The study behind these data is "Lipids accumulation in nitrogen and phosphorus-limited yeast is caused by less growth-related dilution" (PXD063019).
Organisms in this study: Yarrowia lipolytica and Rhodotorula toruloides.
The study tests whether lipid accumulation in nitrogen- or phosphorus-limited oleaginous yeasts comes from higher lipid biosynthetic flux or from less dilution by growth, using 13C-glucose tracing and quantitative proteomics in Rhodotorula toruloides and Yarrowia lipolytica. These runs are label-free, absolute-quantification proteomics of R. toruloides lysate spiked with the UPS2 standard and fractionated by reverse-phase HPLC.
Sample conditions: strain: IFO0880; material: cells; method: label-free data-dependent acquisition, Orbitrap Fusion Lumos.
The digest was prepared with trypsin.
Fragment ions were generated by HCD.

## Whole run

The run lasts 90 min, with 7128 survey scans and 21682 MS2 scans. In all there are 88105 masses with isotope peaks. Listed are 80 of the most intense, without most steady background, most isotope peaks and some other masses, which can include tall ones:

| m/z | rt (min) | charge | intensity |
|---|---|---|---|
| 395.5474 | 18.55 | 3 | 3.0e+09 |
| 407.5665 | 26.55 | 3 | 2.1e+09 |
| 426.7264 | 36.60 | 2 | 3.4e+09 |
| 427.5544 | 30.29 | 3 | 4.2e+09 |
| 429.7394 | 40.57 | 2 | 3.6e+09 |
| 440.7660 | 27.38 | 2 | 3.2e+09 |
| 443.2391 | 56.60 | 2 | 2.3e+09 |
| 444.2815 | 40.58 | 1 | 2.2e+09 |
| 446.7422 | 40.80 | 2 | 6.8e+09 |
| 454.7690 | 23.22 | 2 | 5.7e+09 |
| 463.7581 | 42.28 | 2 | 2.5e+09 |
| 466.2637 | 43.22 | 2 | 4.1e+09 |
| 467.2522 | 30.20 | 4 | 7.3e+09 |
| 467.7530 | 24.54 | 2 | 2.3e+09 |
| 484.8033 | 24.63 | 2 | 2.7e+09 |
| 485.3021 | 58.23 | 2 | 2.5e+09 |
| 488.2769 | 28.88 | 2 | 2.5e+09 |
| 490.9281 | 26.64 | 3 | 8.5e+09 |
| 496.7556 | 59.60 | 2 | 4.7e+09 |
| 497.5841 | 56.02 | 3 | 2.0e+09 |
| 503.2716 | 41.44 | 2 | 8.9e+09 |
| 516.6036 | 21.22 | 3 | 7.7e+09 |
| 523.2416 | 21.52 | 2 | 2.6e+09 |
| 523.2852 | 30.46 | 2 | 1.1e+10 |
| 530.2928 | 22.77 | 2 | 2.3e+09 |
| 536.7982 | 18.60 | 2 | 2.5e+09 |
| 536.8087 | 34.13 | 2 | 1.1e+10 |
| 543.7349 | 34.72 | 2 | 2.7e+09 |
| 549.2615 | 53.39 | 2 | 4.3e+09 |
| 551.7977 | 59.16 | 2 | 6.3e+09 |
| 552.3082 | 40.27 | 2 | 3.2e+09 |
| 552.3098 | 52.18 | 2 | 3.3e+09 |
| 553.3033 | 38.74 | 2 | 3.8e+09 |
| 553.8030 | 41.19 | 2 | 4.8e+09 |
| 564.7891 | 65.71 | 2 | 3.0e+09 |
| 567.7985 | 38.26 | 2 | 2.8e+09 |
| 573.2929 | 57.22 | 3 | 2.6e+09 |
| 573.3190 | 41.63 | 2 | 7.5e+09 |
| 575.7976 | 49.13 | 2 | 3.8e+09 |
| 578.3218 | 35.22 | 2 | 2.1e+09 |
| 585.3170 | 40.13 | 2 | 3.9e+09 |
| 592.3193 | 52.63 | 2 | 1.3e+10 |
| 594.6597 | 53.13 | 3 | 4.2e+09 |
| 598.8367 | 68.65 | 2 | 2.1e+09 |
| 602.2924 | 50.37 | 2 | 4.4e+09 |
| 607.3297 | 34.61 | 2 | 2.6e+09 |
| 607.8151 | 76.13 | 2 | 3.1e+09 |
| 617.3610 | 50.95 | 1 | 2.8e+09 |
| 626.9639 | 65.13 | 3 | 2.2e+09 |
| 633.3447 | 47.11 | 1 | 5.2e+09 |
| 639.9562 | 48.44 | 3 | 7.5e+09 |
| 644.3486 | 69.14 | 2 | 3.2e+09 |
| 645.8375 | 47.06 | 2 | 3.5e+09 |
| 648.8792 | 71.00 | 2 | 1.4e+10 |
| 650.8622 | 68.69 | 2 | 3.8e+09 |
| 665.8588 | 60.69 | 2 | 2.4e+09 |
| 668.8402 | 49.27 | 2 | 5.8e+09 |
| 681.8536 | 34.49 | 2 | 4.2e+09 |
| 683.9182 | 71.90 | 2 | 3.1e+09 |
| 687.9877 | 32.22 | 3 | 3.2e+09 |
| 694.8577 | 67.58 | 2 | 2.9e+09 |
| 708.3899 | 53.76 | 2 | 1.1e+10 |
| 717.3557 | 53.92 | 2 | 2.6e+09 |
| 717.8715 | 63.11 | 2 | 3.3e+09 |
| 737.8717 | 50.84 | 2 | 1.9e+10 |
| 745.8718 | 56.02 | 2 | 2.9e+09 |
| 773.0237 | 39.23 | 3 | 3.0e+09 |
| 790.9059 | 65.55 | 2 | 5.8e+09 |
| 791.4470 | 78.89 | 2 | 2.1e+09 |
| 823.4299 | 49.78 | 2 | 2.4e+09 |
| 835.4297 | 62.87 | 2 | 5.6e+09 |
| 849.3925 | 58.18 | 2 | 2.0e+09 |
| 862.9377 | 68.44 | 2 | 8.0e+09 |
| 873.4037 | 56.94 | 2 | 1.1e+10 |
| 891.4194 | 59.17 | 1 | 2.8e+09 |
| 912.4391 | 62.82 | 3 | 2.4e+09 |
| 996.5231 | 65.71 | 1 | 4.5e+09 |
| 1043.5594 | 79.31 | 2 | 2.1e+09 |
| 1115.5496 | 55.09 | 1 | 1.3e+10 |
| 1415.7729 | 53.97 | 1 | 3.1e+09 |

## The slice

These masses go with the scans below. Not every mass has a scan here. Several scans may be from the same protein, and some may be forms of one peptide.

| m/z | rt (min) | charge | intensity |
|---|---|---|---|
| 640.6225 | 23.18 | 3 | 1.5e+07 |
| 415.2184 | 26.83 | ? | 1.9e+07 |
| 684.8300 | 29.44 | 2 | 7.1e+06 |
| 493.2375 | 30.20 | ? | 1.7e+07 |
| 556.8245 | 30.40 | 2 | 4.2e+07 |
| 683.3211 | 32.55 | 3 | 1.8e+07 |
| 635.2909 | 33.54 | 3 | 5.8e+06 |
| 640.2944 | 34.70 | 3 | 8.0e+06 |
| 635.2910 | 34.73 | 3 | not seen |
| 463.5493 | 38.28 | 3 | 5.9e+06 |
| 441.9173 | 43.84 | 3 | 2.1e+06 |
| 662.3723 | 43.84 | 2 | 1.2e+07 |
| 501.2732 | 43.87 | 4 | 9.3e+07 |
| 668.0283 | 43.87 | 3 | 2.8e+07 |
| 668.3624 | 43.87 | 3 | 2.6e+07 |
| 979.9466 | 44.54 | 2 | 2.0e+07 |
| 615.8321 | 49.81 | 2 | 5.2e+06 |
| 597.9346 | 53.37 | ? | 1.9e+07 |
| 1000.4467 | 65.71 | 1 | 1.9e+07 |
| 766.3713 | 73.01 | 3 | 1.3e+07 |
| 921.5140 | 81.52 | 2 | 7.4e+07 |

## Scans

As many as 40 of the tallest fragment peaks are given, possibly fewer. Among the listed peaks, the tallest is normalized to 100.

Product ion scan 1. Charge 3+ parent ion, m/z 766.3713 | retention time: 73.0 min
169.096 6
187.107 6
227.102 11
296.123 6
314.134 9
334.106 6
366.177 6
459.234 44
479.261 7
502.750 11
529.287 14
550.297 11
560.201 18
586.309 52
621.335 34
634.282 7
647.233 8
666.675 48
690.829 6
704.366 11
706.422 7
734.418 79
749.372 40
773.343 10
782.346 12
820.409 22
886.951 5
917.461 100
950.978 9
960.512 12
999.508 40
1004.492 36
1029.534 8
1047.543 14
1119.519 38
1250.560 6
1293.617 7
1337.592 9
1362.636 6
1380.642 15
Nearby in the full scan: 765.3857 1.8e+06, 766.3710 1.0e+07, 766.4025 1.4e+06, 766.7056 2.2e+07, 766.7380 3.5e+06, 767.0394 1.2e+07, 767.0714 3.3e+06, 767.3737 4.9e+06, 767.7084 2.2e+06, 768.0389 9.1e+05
Best candidate: LDHLAALPESMDSPAYGPWAR
Estimated confidence: 0.99
Source protein: BY PROTMAP: gi|342321578|gb|EGU13511.1| Macrophage erythroblast attacher isoform 1 [Rhodotorula glutinis ATCC 204091] (FGENESH: predicted gene_8.176, A0A0K3CIZ2)
Identified fragments: int(PA) = 169.10 | int(PE) = 227.10 | int(PES-H2O) = 296.12 | int(PES) = 314.13 | int(SMD) = 334.11 | b3+ = 366.18 | y8++ = 459.23 | b4+ = 479.26 | y9++ = 502.75 | y4+ = 529.29 | b5+ = 550.30 | int(PESMD) = 560.20 | y5+ = 586.31 | b6+ = 621.34 | int(PESMDS) = 647.23 | b13++ = 690.83 | a7+ = 706.42 | b7+ = 734.42 | y6+ = 749.37 | y14-H2O++ = 773.34 | y14++ = 782.35 | y7+ = 820.41 | y8+ = 917.46 | b9+ = 960.51 | y9+ = 1004.49 | b10-H2O+ = 1029.53 | b10+ = 1047.54 | y10+ = 1119.52 | y11+ = 1250.56 | b12+ = 1293.62 | y12+ = 1337.59 | b13-H2O+ = 1362.64 | b13+ = 1380.64

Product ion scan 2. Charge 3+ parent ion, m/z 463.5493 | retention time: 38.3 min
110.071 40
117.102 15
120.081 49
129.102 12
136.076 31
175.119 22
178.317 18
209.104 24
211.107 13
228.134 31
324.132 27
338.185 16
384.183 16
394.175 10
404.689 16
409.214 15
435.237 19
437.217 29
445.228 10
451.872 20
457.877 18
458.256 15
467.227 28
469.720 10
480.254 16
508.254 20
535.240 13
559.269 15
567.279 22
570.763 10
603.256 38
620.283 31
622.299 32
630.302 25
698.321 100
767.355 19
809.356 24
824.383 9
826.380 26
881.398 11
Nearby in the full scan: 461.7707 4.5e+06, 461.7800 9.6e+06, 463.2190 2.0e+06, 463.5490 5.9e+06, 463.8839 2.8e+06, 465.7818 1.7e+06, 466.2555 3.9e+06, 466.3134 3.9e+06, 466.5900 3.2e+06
Best candidate: AHDLANFH[+15.9949]EYR
Estimated confidence: 0.90
Source protein: BY PROTMAP: gi|472584053|gb|EMS21669.1| histidine acid phosphatase [Rhodosporidium toruloides NP11] gi|647400304|emb|CDR45659.1| RHTO0S11e03070g1_1 [Rhodosporidium toruloides] (FGENESH: predicted gene_3.111, A0A0K3C7X7)
Identified fragments: immonium H = 110.07 | immonium F = 120.08 | immonium Y = 136.08 | y1+ = 175.12 | b2+ = 209.10 | b3+ = 324.13 | y2+ = 338.19 | y5++ = 384.18 | b4+ = 437.22 | prec-NH3+++ = 457.88 | y3+ = 467.23 | b5+ = 508.25 | y4-NH3+ = 603.26 | y4+ = 620.28 | b6+ = 622.30 | y5+ = 767.36 | y6+ = 881.40

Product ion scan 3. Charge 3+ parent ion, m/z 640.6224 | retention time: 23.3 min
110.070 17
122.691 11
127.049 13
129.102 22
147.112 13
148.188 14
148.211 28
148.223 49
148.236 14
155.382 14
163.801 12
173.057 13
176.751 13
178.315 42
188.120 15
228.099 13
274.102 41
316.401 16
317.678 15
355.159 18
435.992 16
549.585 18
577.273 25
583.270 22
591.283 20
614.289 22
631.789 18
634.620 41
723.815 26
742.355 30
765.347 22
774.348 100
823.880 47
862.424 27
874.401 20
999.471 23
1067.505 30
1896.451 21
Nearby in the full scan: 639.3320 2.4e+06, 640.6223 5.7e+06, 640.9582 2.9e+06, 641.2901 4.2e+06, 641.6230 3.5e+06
Best candidate: GDTVTM[+15.9949]HYHGTLASN[+0.9840]GNK
Estimated confidence: 0.40
Runners-up: GDTVTM[+15.9949]HYHGTLASNGN[+0.9840]K, probability 0.20; GDTVTMH[+15.9949]YHGTLASN[+0.9840]GNK, probability 0.15
Positional isomers that this scan does not fully resolve.
Source protein: peptidylprolyl isomerase (AAT19DRAFT_13362, A0A061B4V9), if the peptide is right
Identified fragments (first sequence): immonium H = 110.07 | y1-H2O+ = 129.10 | y1+ = 147.11 | b2+ = 173.06 | b3+ = 274.10 | b4-H2O+ = 355.16 | y16+++ = 583.27 | prec-H2O+++ = 634.62 | y13++ = 723.82 | y14-H2O++ = 765.35 | y14++ = 774.35 | y15++ = 823.88 | y9+ = 862.42 | y16++ = 874.40 | y10+ = 999.47

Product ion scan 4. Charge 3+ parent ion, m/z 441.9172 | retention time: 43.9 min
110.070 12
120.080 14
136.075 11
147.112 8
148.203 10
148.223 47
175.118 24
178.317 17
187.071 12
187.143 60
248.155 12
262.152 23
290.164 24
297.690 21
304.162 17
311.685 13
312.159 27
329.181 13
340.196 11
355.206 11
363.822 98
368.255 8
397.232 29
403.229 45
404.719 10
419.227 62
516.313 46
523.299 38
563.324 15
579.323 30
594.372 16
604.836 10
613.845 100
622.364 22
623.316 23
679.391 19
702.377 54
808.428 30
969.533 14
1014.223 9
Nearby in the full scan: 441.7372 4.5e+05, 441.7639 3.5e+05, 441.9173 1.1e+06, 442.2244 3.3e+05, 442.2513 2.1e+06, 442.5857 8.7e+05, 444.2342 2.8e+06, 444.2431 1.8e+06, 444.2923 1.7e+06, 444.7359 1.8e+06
Best candidate: PTRPAVGELVER
Estimated confidence: 0.99
Source protein: BY PROTMAP: gi|342321444|gb|EGU13378.1| Cytochrome P450 oxidoreductase [Rhodotorula glutinis ATCC 204091] (FGENESH: predicted gene_2.638, A0A0K3C9R5)
Identified fragments: y1+ = 175.12 | int(GE) = 187.07 | b5++ = 262.15 | y2+ = 304.16 | b6++ = 311.69 | b7++ = 340.20 | b3+ = 355.21 | y3+ = 403.23 | b8++ = 404.72 | y4+ = 516.31 | b5+ = 523.30 | y10++ = 563.32 | a6+ = 594.37 | y11-H2O++ = 604.84 | y11++ = 613.85 | b6+ = 622.36 | b7+ = 679.39 | y6+ = 702.38 | b8+ = 808.43 | y9+ = 969.53

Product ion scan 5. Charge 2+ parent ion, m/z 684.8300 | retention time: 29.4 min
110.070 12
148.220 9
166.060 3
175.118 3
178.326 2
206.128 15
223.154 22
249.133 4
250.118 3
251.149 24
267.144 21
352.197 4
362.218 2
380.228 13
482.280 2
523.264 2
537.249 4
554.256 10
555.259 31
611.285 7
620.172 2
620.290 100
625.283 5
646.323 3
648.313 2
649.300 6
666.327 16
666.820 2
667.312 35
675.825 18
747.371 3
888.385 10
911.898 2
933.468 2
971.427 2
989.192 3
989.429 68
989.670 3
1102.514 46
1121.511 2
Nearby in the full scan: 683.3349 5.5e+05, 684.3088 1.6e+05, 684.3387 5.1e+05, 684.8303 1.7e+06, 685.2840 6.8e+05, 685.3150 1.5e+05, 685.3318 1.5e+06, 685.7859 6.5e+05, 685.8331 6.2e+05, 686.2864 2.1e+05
Best candidate: LH[+15.9949]ITSDYGYGAR
Estimated confidence: 0.30
Source protein: peptidylprolyl isomerase (AAT19DRAFT_13362, A0A061B4V9), if the peptide is right
Identified fragments: immonium H = 110.07 | y1+ = 175.12 | b2-H2O+ = 249.13 | b2+ = 267.14 | b3-H2O+ = 362.22 | b3+ = 380.23 | y5+ = 523.26 | prec-H2O++ = 675.83 | y8+ = 888.39 | y9-H2O+ = 971.43 | y9+ = 989.43 | y10+ = 1102.51

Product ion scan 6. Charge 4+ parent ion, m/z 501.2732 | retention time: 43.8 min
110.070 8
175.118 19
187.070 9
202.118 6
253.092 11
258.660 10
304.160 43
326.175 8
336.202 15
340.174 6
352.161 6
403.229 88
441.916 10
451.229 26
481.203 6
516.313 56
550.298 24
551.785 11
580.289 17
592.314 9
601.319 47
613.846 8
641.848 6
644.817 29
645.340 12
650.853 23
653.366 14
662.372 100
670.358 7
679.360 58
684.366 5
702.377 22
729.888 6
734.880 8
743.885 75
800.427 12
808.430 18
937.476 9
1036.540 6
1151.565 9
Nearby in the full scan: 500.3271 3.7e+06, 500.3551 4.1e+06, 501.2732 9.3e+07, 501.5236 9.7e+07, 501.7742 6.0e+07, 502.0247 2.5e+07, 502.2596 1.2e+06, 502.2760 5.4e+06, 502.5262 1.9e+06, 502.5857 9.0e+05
Against scan 4, this peptide measures about 678.33 Da heavier. The two peak together, so the shorter may have broken off the longer in the ion source. Shared peaks include scan 4's y1+, y2+, y3+, y4+, y6+ and y11++. Moved by the same mass, divided by the ion's charge: that scan's b5++ to 601.32 (b11++ here), b6++ to 650.85 (b12++ here), b7++ to 679.36 (b13++ here), b8++ to 743.89 (b14++ here).
Best candidate: VVHDVEPTRPAVGELVER
Estimated confidence: 0.99
Source protein: BY PROTMAP: gi|342321444|gb|EGU13378.1| Cytochrome P450 oxidoreductase [Rhodotorula glutinis ATCC 204091] (FGENESH: predicted gene_2.638, A0A0K3C9R5)
Identified fragments: immonium H = 110.07 | y1+ = 175.12 | int(GE) = 187.07 | y3++ = 202.12 | int(HD) = 253.09 | y4++ = 258.66 | y2+ = 304.16 | b3+ = 336.20 | b6++ = 340.17 | int(VHD) = 352.16 | y3+ = 403.23 | y12+++ = 441.92 | b4+ = 451.23 | int(HDVE) = 481.20 | y4+ = 516.31 | b5+ = 550.30 | b11-H2O++ = 592.31 | b11++ = 601.32 | y11++ = 613.85 | b12-H2O++ = 641.85 | b12++ = 650.85 | y12-H2O++ = 653.37 | y12++ = 662.37 | b13-H2O++ = 670.36 | b13++ = 679.36 | y6-H2O+ = 684.37 | y6+ = 702.38 | b14-H2O++ = 734.88 | b14++ = 743.89 | b15++ = 800.43

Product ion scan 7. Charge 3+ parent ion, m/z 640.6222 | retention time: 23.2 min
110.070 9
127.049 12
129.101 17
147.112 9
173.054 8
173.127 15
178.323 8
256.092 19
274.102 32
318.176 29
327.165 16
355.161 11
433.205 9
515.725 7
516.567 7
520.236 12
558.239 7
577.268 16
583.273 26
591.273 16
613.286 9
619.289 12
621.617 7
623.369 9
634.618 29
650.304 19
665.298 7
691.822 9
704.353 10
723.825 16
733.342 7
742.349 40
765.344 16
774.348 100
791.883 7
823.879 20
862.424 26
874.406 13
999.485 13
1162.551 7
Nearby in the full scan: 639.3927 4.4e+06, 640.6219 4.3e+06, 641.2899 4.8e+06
Best candidate: GDTVTM[+15.9949]HYHGTLASN[+0.9840]GNK
Estimated confidence: 0.95
Source protein: peptidylprolyl isomerase (AAT19DRAFT_13362, A0A061B4V9)
Identified fragments: immonium H = 110.07 | y1-H2O+ = 129.10 | y1+ = 147.11 | b2+ = 173.05 | b3-H2O+ = 256.09 | b3+ = 274.10 | y3+ = 318.18 | b4-H2O+ = 355.16 | y4+ = 433.21 | y5+ = 520.24 | b10++ = 558.24 | y16+++ = 583.27 | y6+ = 591.27 | prec-CH4SO+++ = 619.29 | y17+++ = 621.62 | prec-H2O+++ = 634.62 | y12++ = 650.30 | b12++ = 665.30 | b13-H2O++ = 691.82 | y7+ = 704.35 | y13++ = 723.83 | y14-CH4SO++ = 742.35 | y14-H2O++ = 765.34 | y14++ = 774.35 | y15-CH4SO++ = 791.88 | y15++ = 823.88 | y9+ = 862.42 | y16++ = 874.41 | y10+ = 999.49 | y11+ = 1162.55

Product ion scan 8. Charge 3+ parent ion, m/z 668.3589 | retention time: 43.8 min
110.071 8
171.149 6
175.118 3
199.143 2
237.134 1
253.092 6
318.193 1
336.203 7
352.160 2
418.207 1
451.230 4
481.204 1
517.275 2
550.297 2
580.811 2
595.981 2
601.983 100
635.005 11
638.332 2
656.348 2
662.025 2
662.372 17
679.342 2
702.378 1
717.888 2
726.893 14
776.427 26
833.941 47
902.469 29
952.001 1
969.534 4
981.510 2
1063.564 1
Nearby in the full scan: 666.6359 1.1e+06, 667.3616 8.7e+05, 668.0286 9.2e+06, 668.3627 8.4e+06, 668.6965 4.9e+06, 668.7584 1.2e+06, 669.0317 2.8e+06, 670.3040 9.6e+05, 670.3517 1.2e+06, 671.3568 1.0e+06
Best candidate: VVHDVEPTRPAVGELVER selected as M+1
Estimated confidence: 0.90
Source protein: BY PROTMAP: gi|342321444|gb|EGU13378.1| Cytochrome P450 oxidoreductase [Rhodotorula glutinis ATCC 204091] (FGENESH: predicted gene_2.638, A0A0K3C9R5)
Identified fragments: immonium H = 110.07 | a2+ = 171.15 | y1+ = 175.12 | b2+ = 199.14 | int(VH) = 237.13 | int(HD) = 253.09 | b3-H2O+ = 318.19 | b3+ = 336.20 | int(VHD) = 352.16 | b4+ = 451.23 | int(HDVE) = 481.20 | b9++ = 517.28 | b5+ = 550.30 | y16+++ = 601.98 | y17+++ = 635.01 | prec-H2O+++ = 662.03 | y12++ = 662.37 | b6+ = 679.34 | y6+ = 702.38 | y13-H2O++ = 717.89 | y13++ = 726.89 | y14++ = 776.43 | y15++ = 833.94 | y16++ = 902.47 | y17++ = 952.00 | y9+ = 969.53

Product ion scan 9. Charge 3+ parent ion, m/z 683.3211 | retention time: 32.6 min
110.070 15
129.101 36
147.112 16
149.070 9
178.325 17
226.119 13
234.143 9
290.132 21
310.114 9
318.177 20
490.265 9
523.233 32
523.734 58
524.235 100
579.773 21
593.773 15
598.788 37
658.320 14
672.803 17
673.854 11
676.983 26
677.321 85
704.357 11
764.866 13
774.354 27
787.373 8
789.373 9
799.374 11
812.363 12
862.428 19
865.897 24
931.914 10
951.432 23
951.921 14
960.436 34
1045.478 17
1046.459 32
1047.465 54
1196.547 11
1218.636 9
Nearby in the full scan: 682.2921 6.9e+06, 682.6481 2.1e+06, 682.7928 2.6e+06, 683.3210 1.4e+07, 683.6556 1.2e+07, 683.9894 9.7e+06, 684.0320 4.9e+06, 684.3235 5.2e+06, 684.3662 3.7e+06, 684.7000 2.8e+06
Relative to scan 7, the neutral mass is about 128.10 Da heavier. Recurring here: scan 7's y1+, y3+, y7+, y9+ and y14++.
Best candidate: KGDTVTM[+15.9949]HYHGTLASN[+0.9840]GNK
Estimated confidence: 0.60
Runners-up: KGDTVTMH[+15.9949]YHGTLASN[+0.9840]GNK, probability 0.15; KGDTVTMHYH[+15.9949]GTLASN[+0.9840]GNK, probability 0.15
Positional isomers that this scan does not fully resolve.
Source protein: peptidylprolyl isomerase (AAT19DRAFT_13362, A0A061B4V9)
Identified fragments (first sequence): immonium H = 110.07 | y1-H2O+ = 129.10 | y1+ = 147.11 | y3+ = 318.18 | b10++ = 593.77 | b12++ = 672.80 | prec-H2O+++ = 677.32 | y7+ = 704.36 | b14++ = 764.87 | y14++ = 774.35 | b15-H2O++ = 799.37 | y9+ = 862.43 | b16++ = 865.90 | y17++ = 931.91 | b18++ = 951.43 | y18-NH3++ = 951.92 | y18++ = 960.44

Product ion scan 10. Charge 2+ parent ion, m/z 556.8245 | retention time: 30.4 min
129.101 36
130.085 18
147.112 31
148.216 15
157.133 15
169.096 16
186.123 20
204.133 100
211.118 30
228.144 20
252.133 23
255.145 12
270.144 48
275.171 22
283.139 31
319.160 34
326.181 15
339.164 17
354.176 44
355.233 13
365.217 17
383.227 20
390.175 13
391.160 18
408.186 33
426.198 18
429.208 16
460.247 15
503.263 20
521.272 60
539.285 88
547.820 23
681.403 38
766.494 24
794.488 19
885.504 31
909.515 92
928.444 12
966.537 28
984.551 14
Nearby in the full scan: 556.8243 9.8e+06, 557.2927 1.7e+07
Best candidate: ARPVVSALDGK
Estimated confidence: 0.99
Source protein: Sterol regulatory element-binding protein cleavage-activating protein (RHTO0S_15e04038g, A0A061BJ56)
Identified fragments: y1-H2O+ = 129.10 | y1-NH3+ = 130.09 | y1+ = 147.11 | y2-H2O+ = 186.12 | y2+ = 204.13 | b2-NH3+ = 211.12 | b2+ = 228.14 | y3+ = 319.16 | int(PVVS) = 383.23 | prec-H2O++ = 547.82 | b7+ = 681.40 | a8+ = 766.49 | b8+ = 794.49 | y9+ = 885.50 | b9+ = 909.52 | b10+ = 966.54

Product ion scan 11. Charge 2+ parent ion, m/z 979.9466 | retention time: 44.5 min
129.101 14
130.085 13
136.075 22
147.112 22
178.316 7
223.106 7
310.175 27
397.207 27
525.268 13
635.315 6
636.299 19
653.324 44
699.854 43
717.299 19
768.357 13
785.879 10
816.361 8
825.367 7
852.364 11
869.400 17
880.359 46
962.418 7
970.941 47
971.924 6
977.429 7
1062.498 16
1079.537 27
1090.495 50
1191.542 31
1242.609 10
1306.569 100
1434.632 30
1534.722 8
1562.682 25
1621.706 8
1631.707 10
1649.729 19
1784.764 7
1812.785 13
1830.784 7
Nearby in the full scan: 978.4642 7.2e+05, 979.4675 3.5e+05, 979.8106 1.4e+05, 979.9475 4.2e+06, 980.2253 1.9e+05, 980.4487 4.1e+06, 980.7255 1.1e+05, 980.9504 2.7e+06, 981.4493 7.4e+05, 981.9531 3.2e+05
Best candidate: [-17.0265]-QNYGDRYPLTDQQSYK
Estimated confidence: 0.99
Source protein: BY PROTMAP: gi|472584053|gb|EMS21669.1| histidine acid phosphatase [Rhodosporidium toruloides NP11] gi|647400304|emb|CDR45659.1| RHTO0S11e03070g1_1 [Rhodosporidium toruloides] (FGENESH: predicted gene_3.111, A0A0K3C7X7)
Identified fragments: y1-H2O+ = 129.10 | y1-NH3+ = 130.09 | immonium Y = 136.08 | y1+ = 147.11 | y2+ = 310.18 | y3+ = 397.21 | y4+ = 525.27 | y5-H2O+ = 635.32 | y5-NH3+ = 636.30 | y5+ = 653.32 | y11++ = 699.85 | b6+ = 717.30 | y6+ = 768.36 | y13++ = 785.88 | b14-H2O++ = 816.36 | b14++ = 825.37 | y7-NH3+ = 852.36 | y7+ = 869.40 | b7+ = 880.36 | prec-H2O++ = 970.94 | y9-NH3+ = 1062.50 | y9+ = 1079.54 | b9+ = 1090.50 | b10+ = 1191.54 | y10+ = 1242.61 | b11+ = 1306.57 | b12+ = 1434.63 | b13+ = 1562.68 | b14-H2O+ = 1631.71 | b14+ = 1649.73 | b15+ = 1812.79

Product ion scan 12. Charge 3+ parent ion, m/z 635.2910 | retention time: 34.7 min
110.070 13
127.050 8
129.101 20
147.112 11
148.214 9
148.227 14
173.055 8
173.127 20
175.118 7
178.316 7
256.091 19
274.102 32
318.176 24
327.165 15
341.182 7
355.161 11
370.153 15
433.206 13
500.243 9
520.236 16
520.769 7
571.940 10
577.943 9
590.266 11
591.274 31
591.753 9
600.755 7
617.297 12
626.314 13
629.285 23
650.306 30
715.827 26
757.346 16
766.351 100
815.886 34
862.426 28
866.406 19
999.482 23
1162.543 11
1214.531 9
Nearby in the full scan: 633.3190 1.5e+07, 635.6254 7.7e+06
Relative to scan 7, the neutral mass is about 15.99 Da lighter. Recurring here: that scan's y3+, y4+, y5+, y6+, y9+, y10+, y11+ and y12++. Moved by the same mass, divided by the ion's charge: scan 7's y13++ to 715.83, y14++ to 766.35, y15++ to 815.89, y16++ to 866.41, y16+++ to 577.94.
Best candidate: GDTVTMHYHGTLASN[+0.9840]GNK
Estimated confidence: 0.98
Source protein: peptidylprolyl isomerase (AAT19DRAFT_13362, A0A061B4V9)
Identified fragments: immonium H = 110.07 | y1-H2O+ = 129.10 | y1+ = 147.11 | b2+ = 173.06 | b3-H2O+ = 256.09 | b3+ = 274.10 | y3+ = 318.18 | b4-H2O+ = 355.16 | int(TMH) = 370.15 | y4+ = 433.21 | y10++ = 500.24 | y5+ = 520.24 | y16+++ = 577.94 | y6+ = 591.27 | b11-H2O++ = 591.75 | b11++ = 600.76 | prec-H2O+++ = 629.29 | y12++ = 650.31 | y13++ = 715.83 | y14-H2O++ = 757.35 | y14++ = 766.35 | y15++ = 815.89 | y9+ = 862.43 | y16++ = 866.41 | y10+ = 999.48 | y11+ = 1162.54

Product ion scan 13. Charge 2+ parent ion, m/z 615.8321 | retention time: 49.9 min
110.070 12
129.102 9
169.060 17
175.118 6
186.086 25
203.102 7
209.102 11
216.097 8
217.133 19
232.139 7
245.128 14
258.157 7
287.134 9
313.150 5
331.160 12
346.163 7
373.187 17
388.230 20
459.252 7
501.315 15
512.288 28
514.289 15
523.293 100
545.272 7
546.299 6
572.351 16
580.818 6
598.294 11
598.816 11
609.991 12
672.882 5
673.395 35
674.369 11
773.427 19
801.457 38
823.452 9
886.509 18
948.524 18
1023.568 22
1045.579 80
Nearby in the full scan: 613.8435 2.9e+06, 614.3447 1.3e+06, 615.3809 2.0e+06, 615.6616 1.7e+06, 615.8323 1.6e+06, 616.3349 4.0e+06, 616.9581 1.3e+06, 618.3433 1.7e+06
Best candidate: GQPFQTAIGVGR
Estimated confidence: 0.99
Source protein: peptidylprolyl isomerase (AAT19DRAFT_13362, A0A061B4V9)
Identified fragments: b2-NH3+ = 169.06 | y1+ = 175.12 | b2+ = 186.09 | int(PF-CO) = 217.13 | y2+ = 232.14 | int(PF) = 245.13 | int(QPF) = 373.19 | y4+ = 388.23 | y5+ = 501.32 | y10-H2O++ = 514.29 | y10++ = 523.29 | int(PFQTA) = 545.27 | y6+ = 572.35 | y7+ = 673.40 | y8+ = 801.46 | y9+ = 948.52 | y10+ = 1045.58

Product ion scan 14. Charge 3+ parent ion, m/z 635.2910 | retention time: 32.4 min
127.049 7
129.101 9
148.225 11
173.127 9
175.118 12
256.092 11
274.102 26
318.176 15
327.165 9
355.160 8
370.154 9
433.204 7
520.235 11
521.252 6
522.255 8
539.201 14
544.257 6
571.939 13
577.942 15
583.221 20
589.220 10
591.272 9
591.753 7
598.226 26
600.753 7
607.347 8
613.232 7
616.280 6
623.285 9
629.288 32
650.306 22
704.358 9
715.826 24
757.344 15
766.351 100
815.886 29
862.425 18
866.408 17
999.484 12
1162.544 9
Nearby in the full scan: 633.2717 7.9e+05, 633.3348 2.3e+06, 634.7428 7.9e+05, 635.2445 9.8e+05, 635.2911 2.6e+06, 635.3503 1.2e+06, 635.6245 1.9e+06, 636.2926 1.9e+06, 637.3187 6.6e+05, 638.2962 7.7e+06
Same precursor as scan 12, but 2 min earlier. Recurring here: that scan's y10+, y11+, y12++, y13++, y14++, y15++, y16++ and y16+++.
Best candidate: GDTVTMHYHGTLASN[+0.9840]GNK
Estimated confidence: 0.98
Source protein: peptidylprolyl isomerase (AAT19DRAFT_13362, A0A061B4V9)
Identified fragments: y1-H2O+ = 129.10 | b3-H2O+ = 256.09 | b3+ = 274.10 | y3+ = 318.18 | b4-H2O+ = 355.16 | int(TMH) = 370.15 | y4+ = 433.20 | y5+ = 520.24 | y15+++ = 544.26 | y16+++ = 577.94 | y6+ = 591.27 | b11-H2O++ = 591.75 | b11++ = 600.75 | y17+++ = 616.28 | prec-H2O+++ = 629.29 | y12++ = 650.31 | y7+ = 704.36 | y13++ = 715.83 | y14-H2O++ = 757.34 | y14++ = 766.35 | y15++ = 815.89 | y9+ = 862.43 | y16++ = 866.41 | y10+ = 999.48 | y11+ = 1162.54

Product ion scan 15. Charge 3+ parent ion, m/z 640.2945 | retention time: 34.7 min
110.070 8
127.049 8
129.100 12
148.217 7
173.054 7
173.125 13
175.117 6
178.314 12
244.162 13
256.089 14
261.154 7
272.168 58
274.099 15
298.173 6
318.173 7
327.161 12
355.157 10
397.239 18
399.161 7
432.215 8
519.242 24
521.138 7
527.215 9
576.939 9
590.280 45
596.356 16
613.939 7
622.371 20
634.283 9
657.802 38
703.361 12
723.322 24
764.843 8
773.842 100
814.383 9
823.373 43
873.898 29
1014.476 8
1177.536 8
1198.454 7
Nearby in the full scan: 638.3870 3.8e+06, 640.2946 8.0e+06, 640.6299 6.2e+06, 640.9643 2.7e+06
Relative to scan 7, the neutral mass is about 0.98 Da lighter. Recurring here: scan 7's b2+, b3+ and y3+. Moved by the same mass, divided by the ion's charge: that scan's y4+ to 432.22, y5+ to 519.24, y6+ to 590.28, y7+ to 703.36, y13++ to 723.32.
Best candidate: GDTVTM[+15.9949]HYHGTLASNGNK
Estimated confidence: 0.65
Runners-up: GDTVTMHYH[+15.9949]GTLASNGNK, probability 0.30
Positional isomers that this scan does not fully resolve.
Source protein: peptidylprolyl isomerase (AAT19DRAFT_13362, A0A061B4V9)
Identified fragments (first sequence): immonium H = 110.07 | y1-H2O+ = 129.10 | b2+ = 173.05 | b3-H2O+ = 256.09 | y2+ = 261.15 | b3+ = 274.10 | y3+ = 318.17 | b4-H2O+ = 355.16 | y4+ = 432.22 | y5+ = 519.24 | y6+ = 590.28 | prec-H2O+++ = 634.28 | y7+ = 703.36 | y13++ = 723.32 | y14-H2O++ = 764.84 | y14++ = 773.84 | y15-H2O++ = 814.38 | y15++ = 823.37 | y16++ = 873.90

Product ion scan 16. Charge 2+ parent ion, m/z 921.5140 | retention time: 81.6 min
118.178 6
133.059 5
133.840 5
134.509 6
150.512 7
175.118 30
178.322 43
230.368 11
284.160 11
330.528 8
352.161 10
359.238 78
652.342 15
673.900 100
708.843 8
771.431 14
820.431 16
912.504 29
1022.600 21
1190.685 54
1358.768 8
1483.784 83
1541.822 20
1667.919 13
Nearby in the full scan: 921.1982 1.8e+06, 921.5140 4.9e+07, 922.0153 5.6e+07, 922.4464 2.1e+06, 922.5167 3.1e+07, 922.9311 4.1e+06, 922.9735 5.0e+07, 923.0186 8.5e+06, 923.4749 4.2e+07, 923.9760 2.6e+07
Best candidate: [+42.0106]-AGIPDRPAPPAALVDALR
Estimated confidence: 0.90
Source protein: BY PROTMAP: gi|342321444|gb|EGU13378.1| Cytochrome P450 oxidoreductase [Rhodotorula glutinis ATCC 204091] (FGENESH: predicted gene_2.638, A0A0K3C9R5)
Identified fragments: y1+ = 175.12 | b3+ = 284.16 | y3+ = 359.24 | b6+ = 652.34 | y13++ = 673.90 | y15-NH3++ = 771.43 | b8+ = 820.43 | prec-H2O++ = 912.50 | y10+ = 1022.60 | y12+ = 1190.69 | b15+ = 1483.78 | y15-NH3+ = 1541.82 | b17+ = 1667.92

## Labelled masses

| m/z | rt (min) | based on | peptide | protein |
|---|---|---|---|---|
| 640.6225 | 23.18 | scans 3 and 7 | GDTVTM[+15.9949]HYHGTLASN[+0.9840]GNK | peptidylprolyl isomerase (A0A061B4V9) |
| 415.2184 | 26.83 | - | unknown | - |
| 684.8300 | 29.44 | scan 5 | LH[+15.9949]ITSDYGYGAR (only a guess) | peptidylprolyl isomerase (A0A061B4V9), if the peptide is right |
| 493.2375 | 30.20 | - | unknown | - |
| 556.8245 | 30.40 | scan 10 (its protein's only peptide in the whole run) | ARPVVSALDGK | Sterol regulatory element-binding protein cleavage-activating protein (A0A061BJ56) (rests on one peptide) |
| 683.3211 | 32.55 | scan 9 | KGDTVTM[+15.9949]HYHGTLASN[+0.9840]GNK (site uncertain) | peptidylprolyl isomerase (A0A061B4V9) |
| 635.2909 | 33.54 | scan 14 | GDTVTMHYHGTLASN[+0.9840]GNK | peptidylprolyl isomerase (A0A061B4V9) |
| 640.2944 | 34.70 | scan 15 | GDTVTM[+15.9949]HYHGTLASNGNK (site uncertain) | peptidylprolyl isomerase (A0A061B4V9) |
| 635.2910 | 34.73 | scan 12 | GDTVTMHYHGTLASN[+0.9840]GNK | peptidylprolyl isomerase (A0A061B4V9) |
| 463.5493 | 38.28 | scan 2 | AHDLANFH[+15.9949]EYR | BY PROTMAP: gi|472584053|gb|EMS21669.1| histidine acid phosphatase [Rhodosporidium toruloides NP11] gi|647400304|emb|CDR45659.1| RHTO0S11e03070g1_1 [Rhodosporidium toruloides] (A0A0K3C7X7) |
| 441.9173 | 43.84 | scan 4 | PTRPAVGELVER | BY PROTMAP: gi|342321444|gb|EGU13378.1| Cytochrome P450 oxidoreductase [Rhodotorula glutinis ATCC 204091] (A0A0K3C9R5) |
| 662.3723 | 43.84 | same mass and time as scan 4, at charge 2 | PTRPAVGELVER | BY PROTMAP: gi|342321444|gb|EGU13378.1| Cytochrome P450 oxidoreductase [Rhodotorula glutinis ATCC 204091] (A0A0K3C9R5) |
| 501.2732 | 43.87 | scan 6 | VVHDVEPTRPAVGELVER | BY PROTMAP: gi|342321444|gb|EGU13378.1| Cytochrome P450 oxidoreductase [Rhodotorula glutinis ATCC 204091] (A0A0K3C9R5) |
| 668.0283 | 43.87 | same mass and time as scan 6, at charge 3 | VVHDVEPTRPAVGELVER | BY PROTMAP: gi|342321444|gb|EGU13378.1| Cytochrome P450 oxidoreductase [Rhodotorula glutinis ATCC 204091] (A0A0K3C9R5) |
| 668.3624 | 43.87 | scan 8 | VVHDVEPTRPAVGELVER selected as M+1 | BY PROTMAP: gi|342321444|gb|EGU13378.1| Cytochrome P450 oxidoreductase [Rhodotorula glutinis ATCC 204091] (A0A0K3C9R5) |
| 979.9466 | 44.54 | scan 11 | [-17.0265]-QNYGDRYPLTDQQSYK | BY PROTMAP: gi|472584053|gb|EMS21669.1| histidine acid phosphatase [Rhodosporidium toruloides NP11] gi|647400304|emb|CDR45659.1| RHTO0S11e03070g1_1 [Rhodosporidium toruloides] (A0A0K3C7X7) |
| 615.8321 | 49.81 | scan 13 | GQPFQTAIGVGR | peptidylprolyl isomerase (A0A061B4V9) |
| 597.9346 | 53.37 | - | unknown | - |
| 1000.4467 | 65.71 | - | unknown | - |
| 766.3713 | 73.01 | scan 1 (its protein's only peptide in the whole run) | LDHLAALPESMDSPAYGPWAR | BY PROTMAP: gi|342321578|gb|EGU13511.1| Macrophage erythroblast attacher isoform 1 [Rhodotorula glutinis ATCC 204091] (A0A0K3CIZ2) (rests on one peptide) |
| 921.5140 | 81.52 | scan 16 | [+42.0106]-AGIPDRPAPPAALVDALR | BY PROTMAP: gi|342321444|gb|EGU13378.1| Cytochrome P450 oxidoreductase [Rhodotorula glutinis ATCC 204091] (A0A0K3C9R5) |

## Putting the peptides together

- Scans 2 and 11: 2 peptides of BY PROTMAP: gi|472584053|gb|EMS21669.1| histidine acid phosphatase [Rhodosporidium toruloides NP11] gi|647400304|emb|CDR45659.1| RHTO0S11e03070g1_1 [Rhodosporidium toruloides] (FGENESH: predicted gene_3.111, A0A0K3C7X7). These scans cover residues 226-236 and 452-467 of its 475 residues.
- Scans 4, 6, 8 and 16: 3 peptides of BY PROTMAP: gi|342321444|gb|EGU13378.1| Cytochrome P450 oxidoreductase [Rhodotorula glutinis ATCC 204091] (FGENESH: predicted gene_2.638, A0A0K3C9R5). These scans cover residues 31-48 and 207-224 of its 348 residues.
- Scans 7, 9, 12, 13, 14 and 15: 3 peptides of peptidylprolyl isomerase (AAT19DRAFT_13362, A0A061B4V9). These scans cover residues 19-37 and 45-56 of its 109 residues. Scans 3 and 5 may belong here too.